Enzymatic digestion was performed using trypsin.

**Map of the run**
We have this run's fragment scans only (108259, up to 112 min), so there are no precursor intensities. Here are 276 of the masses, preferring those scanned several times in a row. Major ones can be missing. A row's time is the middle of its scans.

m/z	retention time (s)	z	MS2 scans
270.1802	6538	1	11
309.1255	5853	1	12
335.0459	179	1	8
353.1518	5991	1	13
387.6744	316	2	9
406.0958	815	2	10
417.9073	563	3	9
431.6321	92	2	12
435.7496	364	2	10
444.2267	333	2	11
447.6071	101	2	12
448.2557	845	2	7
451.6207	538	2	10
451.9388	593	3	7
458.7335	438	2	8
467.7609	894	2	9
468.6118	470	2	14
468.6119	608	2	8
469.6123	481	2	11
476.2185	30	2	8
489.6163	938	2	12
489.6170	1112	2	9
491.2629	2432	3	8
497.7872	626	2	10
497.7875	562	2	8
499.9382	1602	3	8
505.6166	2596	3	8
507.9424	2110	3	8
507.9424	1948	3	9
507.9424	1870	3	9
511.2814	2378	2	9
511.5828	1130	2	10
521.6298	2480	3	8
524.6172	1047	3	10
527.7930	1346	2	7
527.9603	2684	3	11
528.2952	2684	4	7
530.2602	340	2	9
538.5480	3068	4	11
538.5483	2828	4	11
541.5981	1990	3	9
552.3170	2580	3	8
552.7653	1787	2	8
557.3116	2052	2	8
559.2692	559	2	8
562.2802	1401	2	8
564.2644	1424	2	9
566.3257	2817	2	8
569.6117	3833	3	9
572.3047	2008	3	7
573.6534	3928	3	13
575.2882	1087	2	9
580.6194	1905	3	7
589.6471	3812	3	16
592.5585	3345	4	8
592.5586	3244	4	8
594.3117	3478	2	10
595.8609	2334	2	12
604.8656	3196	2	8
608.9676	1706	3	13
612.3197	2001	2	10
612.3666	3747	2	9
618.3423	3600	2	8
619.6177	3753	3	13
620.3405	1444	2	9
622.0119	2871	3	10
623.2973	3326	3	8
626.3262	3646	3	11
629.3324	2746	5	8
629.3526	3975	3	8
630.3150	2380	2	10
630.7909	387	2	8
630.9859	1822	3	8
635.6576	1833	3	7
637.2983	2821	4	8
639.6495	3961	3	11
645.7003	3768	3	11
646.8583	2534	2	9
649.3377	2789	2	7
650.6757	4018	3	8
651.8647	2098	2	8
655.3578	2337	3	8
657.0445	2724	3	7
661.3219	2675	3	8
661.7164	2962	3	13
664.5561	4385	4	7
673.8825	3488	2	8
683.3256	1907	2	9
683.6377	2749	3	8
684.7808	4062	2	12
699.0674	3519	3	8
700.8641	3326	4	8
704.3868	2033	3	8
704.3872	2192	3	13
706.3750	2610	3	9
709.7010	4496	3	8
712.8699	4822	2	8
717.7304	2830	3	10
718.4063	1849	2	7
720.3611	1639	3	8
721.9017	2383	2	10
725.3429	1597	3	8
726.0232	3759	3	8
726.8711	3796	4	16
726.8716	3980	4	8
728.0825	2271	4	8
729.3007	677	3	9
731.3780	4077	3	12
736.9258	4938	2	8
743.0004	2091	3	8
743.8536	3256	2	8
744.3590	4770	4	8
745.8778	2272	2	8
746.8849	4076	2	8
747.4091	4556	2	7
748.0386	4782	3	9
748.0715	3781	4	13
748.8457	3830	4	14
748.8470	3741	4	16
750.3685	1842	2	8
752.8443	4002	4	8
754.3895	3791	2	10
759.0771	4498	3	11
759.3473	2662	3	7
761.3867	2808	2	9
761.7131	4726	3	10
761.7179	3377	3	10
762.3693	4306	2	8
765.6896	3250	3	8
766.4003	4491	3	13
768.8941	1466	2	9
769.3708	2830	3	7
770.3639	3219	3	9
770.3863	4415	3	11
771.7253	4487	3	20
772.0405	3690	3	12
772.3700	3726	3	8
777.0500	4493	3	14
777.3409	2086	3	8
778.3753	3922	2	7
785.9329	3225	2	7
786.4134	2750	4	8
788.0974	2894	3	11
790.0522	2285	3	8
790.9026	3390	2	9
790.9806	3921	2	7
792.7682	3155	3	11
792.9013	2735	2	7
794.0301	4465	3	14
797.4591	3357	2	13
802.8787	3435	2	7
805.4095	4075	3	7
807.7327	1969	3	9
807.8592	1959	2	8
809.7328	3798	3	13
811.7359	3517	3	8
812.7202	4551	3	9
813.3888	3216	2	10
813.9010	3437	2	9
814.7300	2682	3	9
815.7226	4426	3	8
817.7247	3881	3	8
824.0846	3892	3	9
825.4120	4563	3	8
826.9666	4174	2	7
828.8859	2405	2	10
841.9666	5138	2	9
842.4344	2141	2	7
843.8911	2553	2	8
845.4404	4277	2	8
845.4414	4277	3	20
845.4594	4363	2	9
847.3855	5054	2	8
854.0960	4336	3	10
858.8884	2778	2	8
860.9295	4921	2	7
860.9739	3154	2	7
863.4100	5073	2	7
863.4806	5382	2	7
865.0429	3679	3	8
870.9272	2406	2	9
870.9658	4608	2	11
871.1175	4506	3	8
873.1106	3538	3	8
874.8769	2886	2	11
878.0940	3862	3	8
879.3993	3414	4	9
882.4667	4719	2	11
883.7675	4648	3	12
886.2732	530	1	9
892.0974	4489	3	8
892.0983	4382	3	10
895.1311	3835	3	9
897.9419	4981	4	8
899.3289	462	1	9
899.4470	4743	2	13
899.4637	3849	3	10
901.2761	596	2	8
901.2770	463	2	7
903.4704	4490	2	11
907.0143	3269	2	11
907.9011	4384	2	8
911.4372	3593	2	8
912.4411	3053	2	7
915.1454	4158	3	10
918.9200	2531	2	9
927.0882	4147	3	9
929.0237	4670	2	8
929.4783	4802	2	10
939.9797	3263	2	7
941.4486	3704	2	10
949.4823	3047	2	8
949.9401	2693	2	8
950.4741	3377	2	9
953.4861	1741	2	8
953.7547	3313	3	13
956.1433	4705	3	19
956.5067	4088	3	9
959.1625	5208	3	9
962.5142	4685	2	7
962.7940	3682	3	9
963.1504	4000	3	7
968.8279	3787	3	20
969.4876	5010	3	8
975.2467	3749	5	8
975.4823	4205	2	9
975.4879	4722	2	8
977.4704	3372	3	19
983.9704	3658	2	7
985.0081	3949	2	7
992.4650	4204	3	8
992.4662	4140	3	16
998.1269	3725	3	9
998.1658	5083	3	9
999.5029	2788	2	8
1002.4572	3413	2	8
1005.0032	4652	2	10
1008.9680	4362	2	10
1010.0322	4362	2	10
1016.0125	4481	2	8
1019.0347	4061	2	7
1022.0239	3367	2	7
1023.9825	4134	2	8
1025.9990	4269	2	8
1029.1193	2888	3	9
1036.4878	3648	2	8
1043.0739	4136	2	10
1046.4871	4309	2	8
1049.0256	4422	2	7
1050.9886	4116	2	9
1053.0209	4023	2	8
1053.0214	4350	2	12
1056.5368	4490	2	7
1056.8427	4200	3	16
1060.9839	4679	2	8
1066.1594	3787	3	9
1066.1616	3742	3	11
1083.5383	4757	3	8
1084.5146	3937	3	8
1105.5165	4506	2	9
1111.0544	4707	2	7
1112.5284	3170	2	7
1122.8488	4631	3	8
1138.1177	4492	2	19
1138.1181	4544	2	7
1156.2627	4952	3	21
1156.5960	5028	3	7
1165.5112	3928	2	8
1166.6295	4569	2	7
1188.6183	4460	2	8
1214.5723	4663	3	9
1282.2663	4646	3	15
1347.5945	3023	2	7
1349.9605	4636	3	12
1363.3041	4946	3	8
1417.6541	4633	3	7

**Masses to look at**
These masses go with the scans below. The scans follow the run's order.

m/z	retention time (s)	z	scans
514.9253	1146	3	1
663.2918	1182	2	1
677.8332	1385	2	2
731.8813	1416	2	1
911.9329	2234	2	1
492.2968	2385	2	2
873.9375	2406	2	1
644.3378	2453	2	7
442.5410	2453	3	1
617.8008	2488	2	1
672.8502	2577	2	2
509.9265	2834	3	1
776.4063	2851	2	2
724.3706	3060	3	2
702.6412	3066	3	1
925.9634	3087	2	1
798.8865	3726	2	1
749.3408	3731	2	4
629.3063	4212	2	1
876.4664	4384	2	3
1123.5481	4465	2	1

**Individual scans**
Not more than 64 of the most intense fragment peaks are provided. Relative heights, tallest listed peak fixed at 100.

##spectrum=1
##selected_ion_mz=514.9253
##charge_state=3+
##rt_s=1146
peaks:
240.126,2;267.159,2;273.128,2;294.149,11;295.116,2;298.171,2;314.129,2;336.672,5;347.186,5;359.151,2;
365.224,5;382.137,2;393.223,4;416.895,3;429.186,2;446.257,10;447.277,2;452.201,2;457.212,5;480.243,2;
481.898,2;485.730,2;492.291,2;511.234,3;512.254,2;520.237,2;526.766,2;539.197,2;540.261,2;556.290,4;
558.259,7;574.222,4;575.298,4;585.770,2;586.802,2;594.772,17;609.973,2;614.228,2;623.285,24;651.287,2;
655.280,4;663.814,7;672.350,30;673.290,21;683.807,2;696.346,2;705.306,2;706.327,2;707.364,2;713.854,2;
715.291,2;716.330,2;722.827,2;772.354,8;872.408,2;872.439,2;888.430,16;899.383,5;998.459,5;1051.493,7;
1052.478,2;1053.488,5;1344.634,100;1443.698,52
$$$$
Marked peaks:
347.186 y3
446.257 y4
575.298 y5
672.350 y6
336.672 y6^2
888.430 y8
1051.493 y9
594.772 y10^2
623.285 y11^2
1344.634 y12
1443.698 y13
492.291 b5
585.770 y10-H2O^2
663.814 y12-H2O^2
540.261 b10-H2O^2
393.223 internal VVGH
457.212 internal VGHY
Top hit: VVVGHYTDPEVAEK
Confidence in the match: near certain, 99%

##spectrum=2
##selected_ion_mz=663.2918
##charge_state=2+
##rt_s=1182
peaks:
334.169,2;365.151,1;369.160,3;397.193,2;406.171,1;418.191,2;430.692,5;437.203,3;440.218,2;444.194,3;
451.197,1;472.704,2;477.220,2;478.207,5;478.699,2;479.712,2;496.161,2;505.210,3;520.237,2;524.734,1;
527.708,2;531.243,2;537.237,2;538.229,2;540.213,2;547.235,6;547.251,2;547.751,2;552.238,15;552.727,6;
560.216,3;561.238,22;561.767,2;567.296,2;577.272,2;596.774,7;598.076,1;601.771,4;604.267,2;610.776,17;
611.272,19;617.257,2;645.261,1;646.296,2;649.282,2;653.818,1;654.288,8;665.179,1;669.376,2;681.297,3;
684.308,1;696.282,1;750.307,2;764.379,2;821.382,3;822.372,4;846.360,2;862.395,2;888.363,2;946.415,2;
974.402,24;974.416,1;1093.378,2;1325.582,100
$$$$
Marked peaks:
821.382 y8
505.210 b4
750.307 b7
444.194 b8^2
974.416 b9
561.238 b10^2
610.776 b11^2
478.699 b9-H2O^2
552.238 b10-H2O^2
601.771 b11-H2O^2
477.220 a4
946.415 a9
654.288 precursor-H2O^2
1325.582 precursor
611.272 b11^2 isotope
Top hit: YGFHGTSHSFVS
Confidence in the match: near certain, 98%

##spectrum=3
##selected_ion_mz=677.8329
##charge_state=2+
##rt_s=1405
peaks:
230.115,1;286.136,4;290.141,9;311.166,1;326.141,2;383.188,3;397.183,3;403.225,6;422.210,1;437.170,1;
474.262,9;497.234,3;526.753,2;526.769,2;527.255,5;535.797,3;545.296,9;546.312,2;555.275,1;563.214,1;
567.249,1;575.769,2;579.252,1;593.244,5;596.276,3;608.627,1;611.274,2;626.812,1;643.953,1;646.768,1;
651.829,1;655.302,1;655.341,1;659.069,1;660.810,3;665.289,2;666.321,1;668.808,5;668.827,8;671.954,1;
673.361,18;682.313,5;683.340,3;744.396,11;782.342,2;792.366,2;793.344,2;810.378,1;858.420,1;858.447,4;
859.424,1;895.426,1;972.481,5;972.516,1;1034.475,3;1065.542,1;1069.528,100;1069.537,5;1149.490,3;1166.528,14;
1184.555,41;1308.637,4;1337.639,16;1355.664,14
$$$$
Marked peaks:
290.141 y2
403.225 y3
474.262 y4
545.296 y5
673.361 y6
744.396 y7
858.447 y8
972.481 y9
1069.537 y10
1184.555 y11
286.136 b3
383.188 b4
497.234 b5
611.274 b6
682.313 b7
810.378 b8
1065.542 b11
655.341 y6-H2O
526.753 y10-NH3^2
1166.528 y11-H2O
665.289 b7-NH3
792.366 b8-H2O
793.344 b8-NH3
668.827 precursor-H2O^2
397.183 internal PNNA
596.276 internal PNNAQA
Top hit: GLDPNNAQAAIDR
Confidence in the match: near certain, 99%

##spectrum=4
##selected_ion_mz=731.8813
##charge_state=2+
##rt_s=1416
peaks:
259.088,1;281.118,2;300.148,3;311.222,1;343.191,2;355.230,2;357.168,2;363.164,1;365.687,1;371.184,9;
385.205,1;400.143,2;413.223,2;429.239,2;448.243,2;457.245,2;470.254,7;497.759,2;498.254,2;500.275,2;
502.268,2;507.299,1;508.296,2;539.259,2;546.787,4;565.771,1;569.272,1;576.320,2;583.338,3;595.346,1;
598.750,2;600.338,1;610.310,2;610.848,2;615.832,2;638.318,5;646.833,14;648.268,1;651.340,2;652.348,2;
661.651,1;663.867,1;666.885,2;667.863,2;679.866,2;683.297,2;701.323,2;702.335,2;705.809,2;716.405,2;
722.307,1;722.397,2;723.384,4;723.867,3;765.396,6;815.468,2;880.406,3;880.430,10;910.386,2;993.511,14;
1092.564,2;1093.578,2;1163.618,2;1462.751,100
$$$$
Marked peaks:
507.299 y4
651.340 y6
765.396 y7
880.430 y8
993.511 y9
1092.564 y10
546.787 y10^2
1163.618 y11
646.833 y12^2
300.148 b3
371.184 b4
470.254 b5
583.338 b6
576.320 y5-H2O
638.318 y12-NH3^2
723.384 precursor-NH3^2
1462.751 precursor
Top hit: AVEAVIDNGSFGKR
Confidence in the match: near certain, 99%

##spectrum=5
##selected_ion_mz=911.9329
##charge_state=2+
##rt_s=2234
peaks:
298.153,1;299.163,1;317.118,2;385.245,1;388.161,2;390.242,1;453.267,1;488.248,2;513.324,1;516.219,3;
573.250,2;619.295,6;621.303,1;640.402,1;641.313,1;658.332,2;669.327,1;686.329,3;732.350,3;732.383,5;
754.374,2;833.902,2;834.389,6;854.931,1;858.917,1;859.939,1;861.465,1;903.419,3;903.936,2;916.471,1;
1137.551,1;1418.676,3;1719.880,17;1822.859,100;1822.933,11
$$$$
Marked peaks:
619.295 y5
732.383 y6
1137.551 y9
833.902 y14^2
388.161 b4
516.219 b5
573.250 b6
686.329 b7
1418.676 y12-NH3
658.332 a7
903.419 precursor-NH3^2
1822.859 precursor
Top hit: GVC(cam)AQGIEFEIDDNKK
Confidence in the match: very likely, 90%

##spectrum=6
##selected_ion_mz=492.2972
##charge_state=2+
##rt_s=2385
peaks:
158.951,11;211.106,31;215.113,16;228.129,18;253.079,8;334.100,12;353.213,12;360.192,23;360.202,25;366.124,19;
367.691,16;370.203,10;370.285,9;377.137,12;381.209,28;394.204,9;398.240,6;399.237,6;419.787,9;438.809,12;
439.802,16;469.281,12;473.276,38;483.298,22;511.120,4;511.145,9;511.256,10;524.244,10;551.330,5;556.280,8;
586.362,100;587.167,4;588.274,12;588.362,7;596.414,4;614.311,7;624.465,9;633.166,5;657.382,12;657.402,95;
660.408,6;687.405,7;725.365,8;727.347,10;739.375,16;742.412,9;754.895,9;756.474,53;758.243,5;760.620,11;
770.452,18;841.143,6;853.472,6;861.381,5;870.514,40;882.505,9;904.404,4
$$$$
Marked peaks:
360.202 y4
473.276 y5
586.362 y6
657.402 y7
756.474 y8
870.514 y9
398.240 b4
215.113 y2-NH3
211.106 b2-NH3
381.209 b4-NH3
483.298 precursor-H2O^2
Top hit: INVAILGAGR
Confidence in the match: near certain, 99%

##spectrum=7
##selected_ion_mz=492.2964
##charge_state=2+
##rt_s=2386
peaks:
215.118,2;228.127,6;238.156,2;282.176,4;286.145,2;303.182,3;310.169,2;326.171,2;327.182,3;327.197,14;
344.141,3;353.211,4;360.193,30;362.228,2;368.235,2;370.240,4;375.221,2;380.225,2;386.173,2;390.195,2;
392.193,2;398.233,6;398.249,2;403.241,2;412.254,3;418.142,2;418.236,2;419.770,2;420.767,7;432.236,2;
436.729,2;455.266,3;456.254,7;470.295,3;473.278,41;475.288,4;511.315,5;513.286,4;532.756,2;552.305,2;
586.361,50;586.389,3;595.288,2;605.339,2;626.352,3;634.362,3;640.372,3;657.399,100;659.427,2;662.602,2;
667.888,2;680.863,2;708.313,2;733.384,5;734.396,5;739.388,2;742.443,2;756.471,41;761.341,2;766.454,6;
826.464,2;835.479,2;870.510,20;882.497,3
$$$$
Same precursor as scan 6 and at about the same time. Recurring here: that scan's b4, y4, y5, y6, y7, y8 and y9.
Marked peaks:
303.182 y3
360.193 y4
473.278 y5
586.361 y6
657.399 y7
756.471 y8
870.510 y9
327.197 b3
398.233 b4
511.315 b5
215.118 y2-NH3
286.145 y3-NH3
456.254 y5-NH3
640.372 y7-NH3
310.169 b3-NH3
380.225 b4-H2O
370.240 a4
Top hit: INVAILGAGR
Confidence in the match: near certain, 99%

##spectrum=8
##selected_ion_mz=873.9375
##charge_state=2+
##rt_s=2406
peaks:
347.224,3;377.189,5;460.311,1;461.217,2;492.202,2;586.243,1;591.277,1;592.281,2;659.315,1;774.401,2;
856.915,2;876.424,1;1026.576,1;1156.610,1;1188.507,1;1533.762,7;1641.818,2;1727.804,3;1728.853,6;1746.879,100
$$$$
Marked peaks:
347.224 y3
460.311 y4
1156.610 y10
1533.762 y13
492.202 b4
591.277 b5
1188.507 b10
586.243 b10-NH3^2
1746.879 precursor
Top hit: NVYDVMNHNTVIVTK
Confidence in the match: near certain, 99%

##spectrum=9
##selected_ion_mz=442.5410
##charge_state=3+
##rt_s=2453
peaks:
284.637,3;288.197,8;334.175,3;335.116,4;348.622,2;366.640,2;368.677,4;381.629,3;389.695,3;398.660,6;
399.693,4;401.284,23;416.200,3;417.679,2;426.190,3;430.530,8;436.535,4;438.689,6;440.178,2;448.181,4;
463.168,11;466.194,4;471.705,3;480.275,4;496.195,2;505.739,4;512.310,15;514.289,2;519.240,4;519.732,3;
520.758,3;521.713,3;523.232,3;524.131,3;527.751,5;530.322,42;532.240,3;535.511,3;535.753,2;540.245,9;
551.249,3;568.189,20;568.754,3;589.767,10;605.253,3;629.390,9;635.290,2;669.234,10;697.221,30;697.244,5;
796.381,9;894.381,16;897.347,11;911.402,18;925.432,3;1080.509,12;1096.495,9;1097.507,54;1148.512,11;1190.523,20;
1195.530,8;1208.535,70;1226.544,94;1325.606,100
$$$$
Marked peaks:
288.197 y2
401.284 y3
530.322 y4
629.390 y5
911.402 y7
505.739 y8^2
1097.507 y9
1226.544 y10
568.189 b5
697.221 b6
512.310 y4-H2O
894.381 y7-NH3
540.245 y9-H2O^2
1208.535 y10-H2O
605.253 y10-NH3^2
669.234 a6
436.535 precursor-H2O^3
1325.606 precursor
Top hit: VESVDEVEIIR, carrying a calcium ion in place of two protons (+37.947 Da) at an undetermined site
Confidence in the match: very likely, 90%

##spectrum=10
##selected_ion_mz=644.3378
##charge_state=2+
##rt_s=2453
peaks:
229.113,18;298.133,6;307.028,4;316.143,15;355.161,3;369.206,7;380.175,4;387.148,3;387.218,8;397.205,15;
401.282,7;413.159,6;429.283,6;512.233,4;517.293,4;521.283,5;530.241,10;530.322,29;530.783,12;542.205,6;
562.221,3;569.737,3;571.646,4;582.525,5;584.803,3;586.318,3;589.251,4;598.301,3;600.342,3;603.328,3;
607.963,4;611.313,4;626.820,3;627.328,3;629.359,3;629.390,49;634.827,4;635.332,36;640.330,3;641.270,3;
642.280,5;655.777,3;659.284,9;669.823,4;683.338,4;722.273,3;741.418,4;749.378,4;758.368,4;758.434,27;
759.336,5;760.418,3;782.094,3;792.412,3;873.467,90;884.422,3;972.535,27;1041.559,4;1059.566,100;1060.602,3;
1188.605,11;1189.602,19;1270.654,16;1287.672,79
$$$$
Compared with scan 9, the neutral mass is about 37.94 Da lighter. The peaks in common include scan 9's y3, y4 and y5. Shifted by that mass: scan 9's b5 to 530.241, b6 to 659.284, y7 to 873.467, y9 to 1059.566, y10 to 1188.605.
Marked peaks:
401.282 y3
530.322 y4
629.390 y5
758.434 y6
873.467 y7
972.535 y8
1059.566 y9
1188.605 y10
229.113 b2
316.143 b3
530.241 b5
659.284 b6
758.368 b7
741.418 y6-NH3
1041.559 y9-H2O
521.283 y9-H2O^2
298.133 b3-H2O
397.205 b4-H2O
512.233 b5-H2O
641.270 b6-H2O
635.332 precursor-H2O^2
1287.672 precursor
Top hit: VESVDEVEIIR
Confidence in the match: near certain, 99%

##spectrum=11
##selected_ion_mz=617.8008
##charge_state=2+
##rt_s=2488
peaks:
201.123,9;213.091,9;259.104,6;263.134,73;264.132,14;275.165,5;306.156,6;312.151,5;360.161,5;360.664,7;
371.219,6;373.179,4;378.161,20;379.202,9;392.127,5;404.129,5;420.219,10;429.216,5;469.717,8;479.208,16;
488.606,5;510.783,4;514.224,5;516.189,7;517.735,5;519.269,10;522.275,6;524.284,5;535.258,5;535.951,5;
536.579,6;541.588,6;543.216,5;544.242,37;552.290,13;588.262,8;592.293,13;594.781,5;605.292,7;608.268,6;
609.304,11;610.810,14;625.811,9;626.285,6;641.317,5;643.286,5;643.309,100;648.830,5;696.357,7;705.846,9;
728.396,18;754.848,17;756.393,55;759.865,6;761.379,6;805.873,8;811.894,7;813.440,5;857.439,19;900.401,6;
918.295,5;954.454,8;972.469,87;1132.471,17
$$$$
Marked peaks:
263.134 y2
378.161 y3
479.208 y4
592.293 y5
373.179 b3
544.242 b5
643.309 b6
756.393 b7
857.439 b8
972.469 b9
535.258 b10^2
626.285 b6-NH3
420.219 b8-H2O^2
954.454 b9-H2O
728.396 a7
Top hit: RSENGVITDPF
Confidence in the match: near certain, 99%

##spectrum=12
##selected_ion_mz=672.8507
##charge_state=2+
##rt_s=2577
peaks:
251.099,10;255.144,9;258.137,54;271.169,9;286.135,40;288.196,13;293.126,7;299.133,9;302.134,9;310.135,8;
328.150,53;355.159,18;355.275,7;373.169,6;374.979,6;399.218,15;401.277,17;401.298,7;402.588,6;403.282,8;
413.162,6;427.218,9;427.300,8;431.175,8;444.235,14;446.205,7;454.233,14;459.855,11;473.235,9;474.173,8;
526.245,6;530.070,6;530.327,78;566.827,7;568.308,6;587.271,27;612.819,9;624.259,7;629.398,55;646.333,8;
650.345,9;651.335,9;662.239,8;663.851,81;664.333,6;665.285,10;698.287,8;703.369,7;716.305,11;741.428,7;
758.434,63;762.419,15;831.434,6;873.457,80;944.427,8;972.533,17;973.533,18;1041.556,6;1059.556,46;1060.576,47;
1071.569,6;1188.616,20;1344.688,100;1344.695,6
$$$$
Relative to scan 10, this peptide measures about 57.03 Da heavier. Shared peaks include that scan's y3, y4, y5, y6, y7, y8, y9 and y10. Moved by the same mass: scan 10's b2 to 286.135, b3 to 373.169, b5 to 587.271, b6 to 716.305.
Marked peaks:
288.196 y2
401.277 y3
530.327 y4
629.398 y5
758.434 y6
873.457 y7
972.533 y8
1059.556 y9
1188.616 y10
286.135 b2
373.169 b3
587.271 b5
716.305 b6
944.427 b8
271.169 y2-NH3
741.428 y6-NH3
1041.556 y9-H2O
355.159 b3-H2O
454.233 b4-H2O
698.287 b6-H2O
663.851 precursor-H2O^2
664.333 precursor-NH3^2
1344.695 precursor
302.134 internal SVD
431.175 internal ESVD
973.533 y8 isotope
Top hit: (cam)-VESVDEVEIIR
Confidence in the match: likely, 80%

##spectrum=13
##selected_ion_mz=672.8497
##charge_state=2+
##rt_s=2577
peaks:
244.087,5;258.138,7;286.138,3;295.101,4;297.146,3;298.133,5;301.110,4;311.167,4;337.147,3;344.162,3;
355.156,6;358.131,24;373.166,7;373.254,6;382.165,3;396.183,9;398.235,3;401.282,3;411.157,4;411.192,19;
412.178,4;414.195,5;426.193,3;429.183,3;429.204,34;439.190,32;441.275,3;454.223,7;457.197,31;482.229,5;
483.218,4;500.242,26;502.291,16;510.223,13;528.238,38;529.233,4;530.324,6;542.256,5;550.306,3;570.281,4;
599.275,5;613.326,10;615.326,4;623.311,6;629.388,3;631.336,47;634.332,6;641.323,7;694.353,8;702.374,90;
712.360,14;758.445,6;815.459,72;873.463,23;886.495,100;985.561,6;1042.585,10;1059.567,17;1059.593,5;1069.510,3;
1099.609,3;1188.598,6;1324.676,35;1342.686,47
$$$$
Marked peaks:
401.282 y3
530.324 y4
629.388 y5
758.445 y6
873.463 y7
1059.567 y9
1188.598 y10
286.138 b2
373.166 b3
355.156 b3-H2O
454.223 b4-H2O
258.138 a2
Top hit: (cam)-VESVDEVEIIR
Confidence in the match: long shot, 35%

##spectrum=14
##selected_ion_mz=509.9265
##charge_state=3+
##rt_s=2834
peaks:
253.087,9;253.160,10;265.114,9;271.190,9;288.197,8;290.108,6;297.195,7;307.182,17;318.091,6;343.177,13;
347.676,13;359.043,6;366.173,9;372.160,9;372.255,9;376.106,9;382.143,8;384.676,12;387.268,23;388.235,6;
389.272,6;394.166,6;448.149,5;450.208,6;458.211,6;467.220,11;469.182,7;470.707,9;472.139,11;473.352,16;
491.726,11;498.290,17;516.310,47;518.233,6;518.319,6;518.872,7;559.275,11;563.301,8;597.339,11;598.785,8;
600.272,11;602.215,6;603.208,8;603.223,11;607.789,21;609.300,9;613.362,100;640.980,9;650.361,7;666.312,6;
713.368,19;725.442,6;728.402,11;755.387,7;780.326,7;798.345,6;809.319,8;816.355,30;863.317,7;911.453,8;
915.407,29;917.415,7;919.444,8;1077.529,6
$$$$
Marked peaks:
288.197 y2
387.268 y3
516.310 y4
613.362 y5
307.182 y5^2
728.402 y6
1077.529 y9
607.789 y10^2
713.368 b6
915.407 b8
458.211 b8^2
498.290 y4-H2O
598.785 y10-H2O^2
366.173 internal LHD
467.220 internal TLHD
Top hit: VTLHDFSDPEVLR
Confidence in the match: near certain, 99%

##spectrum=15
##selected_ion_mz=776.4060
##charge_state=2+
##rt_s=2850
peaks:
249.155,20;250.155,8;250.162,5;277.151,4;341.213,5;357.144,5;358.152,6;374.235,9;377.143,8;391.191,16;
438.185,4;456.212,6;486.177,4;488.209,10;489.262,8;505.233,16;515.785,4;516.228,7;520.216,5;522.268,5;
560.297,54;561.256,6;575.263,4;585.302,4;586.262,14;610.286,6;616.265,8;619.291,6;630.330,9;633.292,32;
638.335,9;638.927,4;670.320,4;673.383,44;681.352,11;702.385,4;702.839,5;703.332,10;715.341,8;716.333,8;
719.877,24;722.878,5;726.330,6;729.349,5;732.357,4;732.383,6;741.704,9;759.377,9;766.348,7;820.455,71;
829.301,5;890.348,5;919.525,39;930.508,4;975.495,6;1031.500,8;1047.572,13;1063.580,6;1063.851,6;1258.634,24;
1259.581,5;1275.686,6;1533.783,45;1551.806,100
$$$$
Marked peaks:
374.235 y3
489.262 y4
560.297 y5
673.383 y6
820.455 y7
919.525 y8
1047.572 y9
1275.686 y11
638.335 y11^2
719.877 y12^2
277.151 b2
391.191 b3
505.233 b4
633.292 b5
732.357 b6
515.785 y9-NH3^2
1258.634 y11-NH3
488.209 b4-NH3
616.265 b5-NH3
715.341 b6-NH3
975.495 b8-NH3
249.155 a2
1551.806 precursor
456.212 internal NNQV
Top hit: LYNNQVFIADNIK
Confidence in the match: near certain, 99%

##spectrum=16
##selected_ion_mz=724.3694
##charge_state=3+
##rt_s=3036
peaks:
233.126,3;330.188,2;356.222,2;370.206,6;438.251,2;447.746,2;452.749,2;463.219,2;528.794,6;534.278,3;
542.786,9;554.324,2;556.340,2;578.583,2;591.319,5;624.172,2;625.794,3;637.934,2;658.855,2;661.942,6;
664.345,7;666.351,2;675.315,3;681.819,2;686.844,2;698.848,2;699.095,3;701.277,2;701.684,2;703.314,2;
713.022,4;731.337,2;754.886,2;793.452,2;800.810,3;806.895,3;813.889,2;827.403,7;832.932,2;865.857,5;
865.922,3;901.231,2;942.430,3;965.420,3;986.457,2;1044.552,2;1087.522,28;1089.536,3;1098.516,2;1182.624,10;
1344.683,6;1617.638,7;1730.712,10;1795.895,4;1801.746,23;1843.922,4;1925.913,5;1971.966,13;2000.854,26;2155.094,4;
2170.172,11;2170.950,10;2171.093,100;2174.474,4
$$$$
Marked peaks:
664.345 y6
827.403 y7
1087.522 y9
625.794 y10^2
1971.966 y16
793.452 b7
542.786 b9^2
591.319 b10^2
1344.683 b11
1925.913 b16
731.337 y12-H2O^2
452.749 b8-NH3^2
534.278 b9-NH3^2
2171.093 precursor
Top hit: AKEILHTQYPYYGVMMVK
Confidence in the match: very likely, 90%

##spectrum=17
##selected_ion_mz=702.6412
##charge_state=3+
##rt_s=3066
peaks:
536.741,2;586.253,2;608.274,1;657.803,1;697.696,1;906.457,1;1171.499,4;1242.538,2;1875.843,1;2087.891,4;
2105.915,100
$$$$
Marked peaks:
536.741 y10^2
657.803 y12^2
1171.499 b9
586.253 b9^2
1242.538 b10
2105.915 precursor
Top hit: C(pyrocam)YDKELLEHAANDSGIC(cam)K
Confidence in the match: long shot, 35%

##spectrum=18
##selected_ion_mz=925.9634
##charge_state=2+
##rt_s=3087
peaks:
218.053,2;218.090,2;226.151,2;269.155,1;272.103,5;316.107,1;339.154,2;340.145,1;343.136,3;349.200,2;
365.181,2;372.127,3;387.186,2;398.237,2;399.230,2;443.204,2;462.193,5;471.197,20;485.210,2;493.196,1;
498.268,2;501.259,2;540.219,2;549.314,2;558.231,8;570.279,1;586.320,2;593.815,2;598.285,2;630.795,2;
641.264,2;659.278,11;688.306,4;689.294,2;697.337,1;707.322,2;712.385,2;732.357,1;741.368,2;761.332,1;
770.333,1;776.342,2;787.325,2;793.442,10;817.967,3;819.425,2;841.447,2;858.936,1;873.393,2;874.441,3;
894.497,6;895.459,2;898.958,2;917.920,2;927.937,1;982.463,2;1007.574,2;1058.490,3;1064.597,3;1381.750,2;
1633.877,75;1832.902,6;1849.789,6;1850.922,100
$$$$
Marked peaks:
549.314 y5
793.442 y7
894.497 y8
1007.574 y9
1064.597 y10
1633.877 y16
372.127 b4
471.197 b5
558.231 b6
659.278 b7
787.325 b8
1058.490 b11
540.219 b6-H2O
641.264 b7-H2O
443.204 a5
1850.922 precursor
Top hit: GC(cam)PGVSTQGLTPFTVTTK
Confidence in the match: near certain, 99%

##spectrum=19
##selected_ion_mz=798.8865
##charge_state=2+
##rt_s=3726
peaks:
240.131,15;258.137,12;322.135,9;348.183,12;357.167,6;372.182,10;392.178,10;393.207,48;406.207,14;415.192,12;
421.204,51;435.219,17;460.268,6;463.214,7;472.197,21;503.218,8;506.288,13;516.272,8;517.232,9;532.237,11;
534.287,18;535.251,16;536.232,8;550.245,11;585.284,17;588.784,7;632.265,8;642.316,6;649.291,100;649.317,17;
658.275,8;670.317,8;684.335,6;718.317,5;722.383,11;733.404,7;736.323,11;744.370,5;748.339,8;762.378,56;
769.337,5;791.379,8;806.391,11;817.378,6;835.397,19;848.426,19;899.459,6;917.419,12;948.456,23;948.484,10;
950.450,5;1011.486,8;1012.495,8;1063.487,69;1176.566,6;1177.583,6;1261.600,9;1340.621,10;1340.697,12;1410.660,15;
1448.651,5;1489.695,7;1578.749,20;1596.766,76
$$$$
Marked peaks:
406.207 y3
535.251 y4
649.291 y5
762.378 y6
948.456 y7
1063.487 y8
532.237 y8^2
1176.566 y9
588.784 y9^2
670.317 y10^2
1410.660 y11
421.204 b4
534.287 b5
649.317 b6
835.397 b7
948.484 b8
517.232 y4-H2O
632.265 y5-NH3
744.370 y6-H2O
240.131 b3-H2O
516.272 b5-H2O
817.378 b7-H2O
1596.766 precursor
322.135 internal SAY
392.178 internal YID
415.192 internal IDW
435.219 internal SAYI
463.214 internal AYID
Top hit: VSAYIDWINEKMQ
Confidence in the match: near certain, 99%

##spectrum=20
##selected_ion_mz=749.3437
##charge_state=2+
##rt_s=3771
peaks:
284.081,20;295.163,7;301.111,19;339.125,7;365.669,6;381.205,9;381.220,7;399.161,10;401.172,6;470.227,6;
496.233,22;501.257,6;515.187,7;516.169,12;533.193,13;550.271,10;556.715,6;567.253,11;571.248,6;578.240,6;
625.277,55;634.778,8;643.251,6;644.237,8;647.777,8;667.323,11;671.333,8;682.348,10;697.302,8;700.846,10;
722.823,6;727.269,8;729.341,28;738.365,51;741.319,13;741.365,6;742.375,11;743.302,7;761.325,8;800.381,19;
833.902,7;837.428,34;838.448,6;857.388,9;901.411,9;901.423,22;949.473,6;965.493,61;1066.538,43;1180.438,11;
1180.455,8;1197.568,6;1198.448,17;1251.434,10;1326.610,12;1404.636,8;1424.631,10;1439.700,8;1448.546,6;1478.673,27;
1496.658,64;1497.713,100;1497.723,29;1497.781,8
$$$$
Marked peaks:
381.220 y3
496.233 y4
625.277 y5
738.365 y6
837.428 y7
965.493 y8
1066.538 y9
1197.568 y10
1326.610 y11
301.111 b3
533.193 b5
284.081 b3-NH3
515.187 b5-H2O
516.169 b5-NH3
643.251 b6-H2O
644.237 b6-NH3
743.302 b7-NH3
Top hit: GNEMTQVLEDFSK
Confidence in the match: near certain, 99%

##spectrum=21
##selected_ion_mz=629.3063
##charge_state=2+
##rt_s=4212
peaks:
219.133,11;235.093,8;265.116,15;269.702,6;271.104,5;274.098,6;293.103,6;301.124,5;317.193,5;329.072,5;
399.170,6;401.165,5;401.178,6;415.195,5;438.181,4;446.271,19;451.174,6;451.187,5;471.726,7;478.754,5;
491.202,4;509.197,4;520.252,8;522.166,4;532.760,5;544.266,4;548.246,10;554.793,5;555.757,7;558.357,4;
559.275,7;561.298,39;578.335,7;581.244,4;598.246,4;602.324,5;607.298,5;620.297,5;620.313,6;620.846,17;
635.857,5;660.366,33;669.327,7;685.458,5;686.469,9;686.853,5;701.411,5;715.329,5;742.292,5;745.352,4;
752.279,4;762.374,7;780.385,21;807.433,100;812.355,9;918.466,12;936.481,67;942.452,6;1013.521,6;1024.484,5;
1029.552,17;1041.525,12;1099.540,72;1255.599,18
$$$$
Marked peaks:
446.271 y3
561.298 y4
660.366 y5
807.433 y6
936.481 y7
1099.540 y8
451.174 b4
598.246 b5
544.266 y4-NH3
918.466 y7-H2O
620.297 precursor-H2O^2
401.178 internal VDW
415.195 internal DWL
548.246 internal FVDW
Top hit: SAYEFVDWLK
Confidence in the match: near certain, 99%

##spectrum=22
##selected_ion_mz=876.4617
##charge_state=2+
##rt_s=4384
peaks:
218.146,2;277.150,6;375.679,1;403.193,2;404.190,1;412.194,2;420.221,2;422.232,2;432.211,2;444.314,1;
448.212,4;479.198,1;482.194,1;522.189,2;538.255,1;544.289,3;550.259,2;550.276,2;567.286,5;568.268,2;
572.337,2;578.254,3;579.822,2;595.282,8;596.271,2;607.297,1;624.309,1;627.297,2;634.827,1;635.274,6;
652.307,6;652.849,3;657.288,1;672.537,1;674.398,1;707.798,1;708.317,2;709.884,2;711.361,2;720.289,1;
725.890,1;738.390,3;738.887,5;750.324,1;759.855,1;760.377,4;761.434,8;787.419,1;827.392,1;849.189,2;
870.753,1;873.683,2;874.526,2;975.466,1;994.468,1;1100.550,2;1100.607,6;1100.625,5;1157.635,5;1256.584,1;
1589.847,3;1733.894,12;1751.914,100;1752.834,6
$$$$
Marked peaks:
218.146 y2
444.314 y4
674.398 y6
761.434 y7
874.526 y8
1100.625 y10
1157.635 y11
652.849 y12^2
709.884 y13^2
738.390 y14^2
277.150 b2
448.212 b4
595.282 b5
652.307 b6
578.254 b5-NH3
635.274 b6-NH3
420.221 a4
567.286 a5
624.309 a6
1751.914 precursor
738.887 y14^2 isotope
Top hit: YLGNFGPEISETLLAK
Confidence in the match: near certain, 99%

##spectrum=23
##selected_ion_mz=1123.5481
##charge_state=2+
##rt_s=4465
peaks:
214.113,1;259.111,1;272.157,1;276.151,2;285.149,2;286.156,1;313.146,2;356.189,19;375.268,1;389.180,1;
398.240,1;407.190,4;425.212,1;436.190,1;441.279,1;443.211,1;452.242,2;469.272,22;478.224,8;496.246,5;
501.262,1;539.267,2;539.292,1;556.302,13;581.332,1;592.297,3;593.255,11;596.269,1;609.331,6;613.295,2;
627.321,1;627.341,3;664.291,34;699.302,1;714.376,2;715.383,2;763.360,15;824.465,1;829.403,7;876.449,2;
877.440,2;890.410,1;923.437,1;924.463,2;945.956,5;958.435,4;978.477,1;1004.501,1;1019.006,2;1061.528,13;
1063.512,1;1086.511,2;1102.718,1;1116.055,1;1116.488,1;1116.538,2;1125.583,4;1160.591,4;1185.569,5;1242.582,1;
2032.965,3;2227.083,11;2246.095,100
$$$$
Marked peaks:
276.151 y2
407.190 y3
478.224 y4
593.255 y5
664.291 y6
763.360 y7
876.449 y8
1004.501 y9
1061.528 y10
1160.591 y11
945.956 y18^2
2032.965 y20
214.113 b2
285.149 b3
356.189 b4
469.272 b5
556.302 b6
627.341 b7
714.376 b8
829.403 b9
958.435 b10
1086.511 b11
1185.569 b12
1242.582 b13
389.180 y3-H2O
452.242 b5-NH3
609.331 b7-H2O
441.279 a5
272.157 internal AIS
398.240 internal VGQL
Top hit: NVAAISASDEQVGQLVADAMEK
Confidence in the match: near certain, 99%

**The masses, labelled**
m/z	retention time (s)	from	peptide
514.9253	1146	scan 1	VVVGHYTDPEVAEK
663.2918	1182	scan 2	YGFHGTSHSFVS
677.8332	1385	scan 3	GLDPNNAQAAIDR
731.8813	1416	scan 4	AVEAVIDNGSFGKR
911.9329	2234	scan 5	GVC(cam)AQGIEFEIDDNKK
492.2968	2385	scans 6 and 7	INVAILGAGR
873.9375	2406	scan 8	NVYDVMNHNTVIVTK
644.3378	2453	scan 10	VESVDEVEIIR
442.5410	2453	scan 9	VESVDEVEIIR with a calcium ion in place of two protons (+37.947 Da) (unlocalised)
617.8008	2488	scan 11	RSENGVITDPF
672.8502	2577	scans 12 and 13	(cam)-VESVDEVEIIR (uncertain)
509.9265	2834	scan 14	VTLHDFSDPEVLR
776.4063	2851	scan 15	LYNNQVFIADNIK
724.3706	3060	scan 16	AKEILHTQYPYYGVMMVK
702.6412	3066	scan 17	C(pyrocam)YDKELLEHAANDSGIC(cam)K (only a guess)
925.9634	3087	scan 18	GC(cam)PGVSTQGLTPFTVTTK
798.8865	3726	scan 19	VSAYIDWINEKMQ
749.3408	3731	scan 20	GNEMTQVLEDFSK
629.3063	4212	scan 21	SAYEFVDWLK
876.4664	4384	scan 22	YLGNFGPEISETLLAK
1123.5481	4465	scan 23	NVAAISASDEQVGQLVADAMEK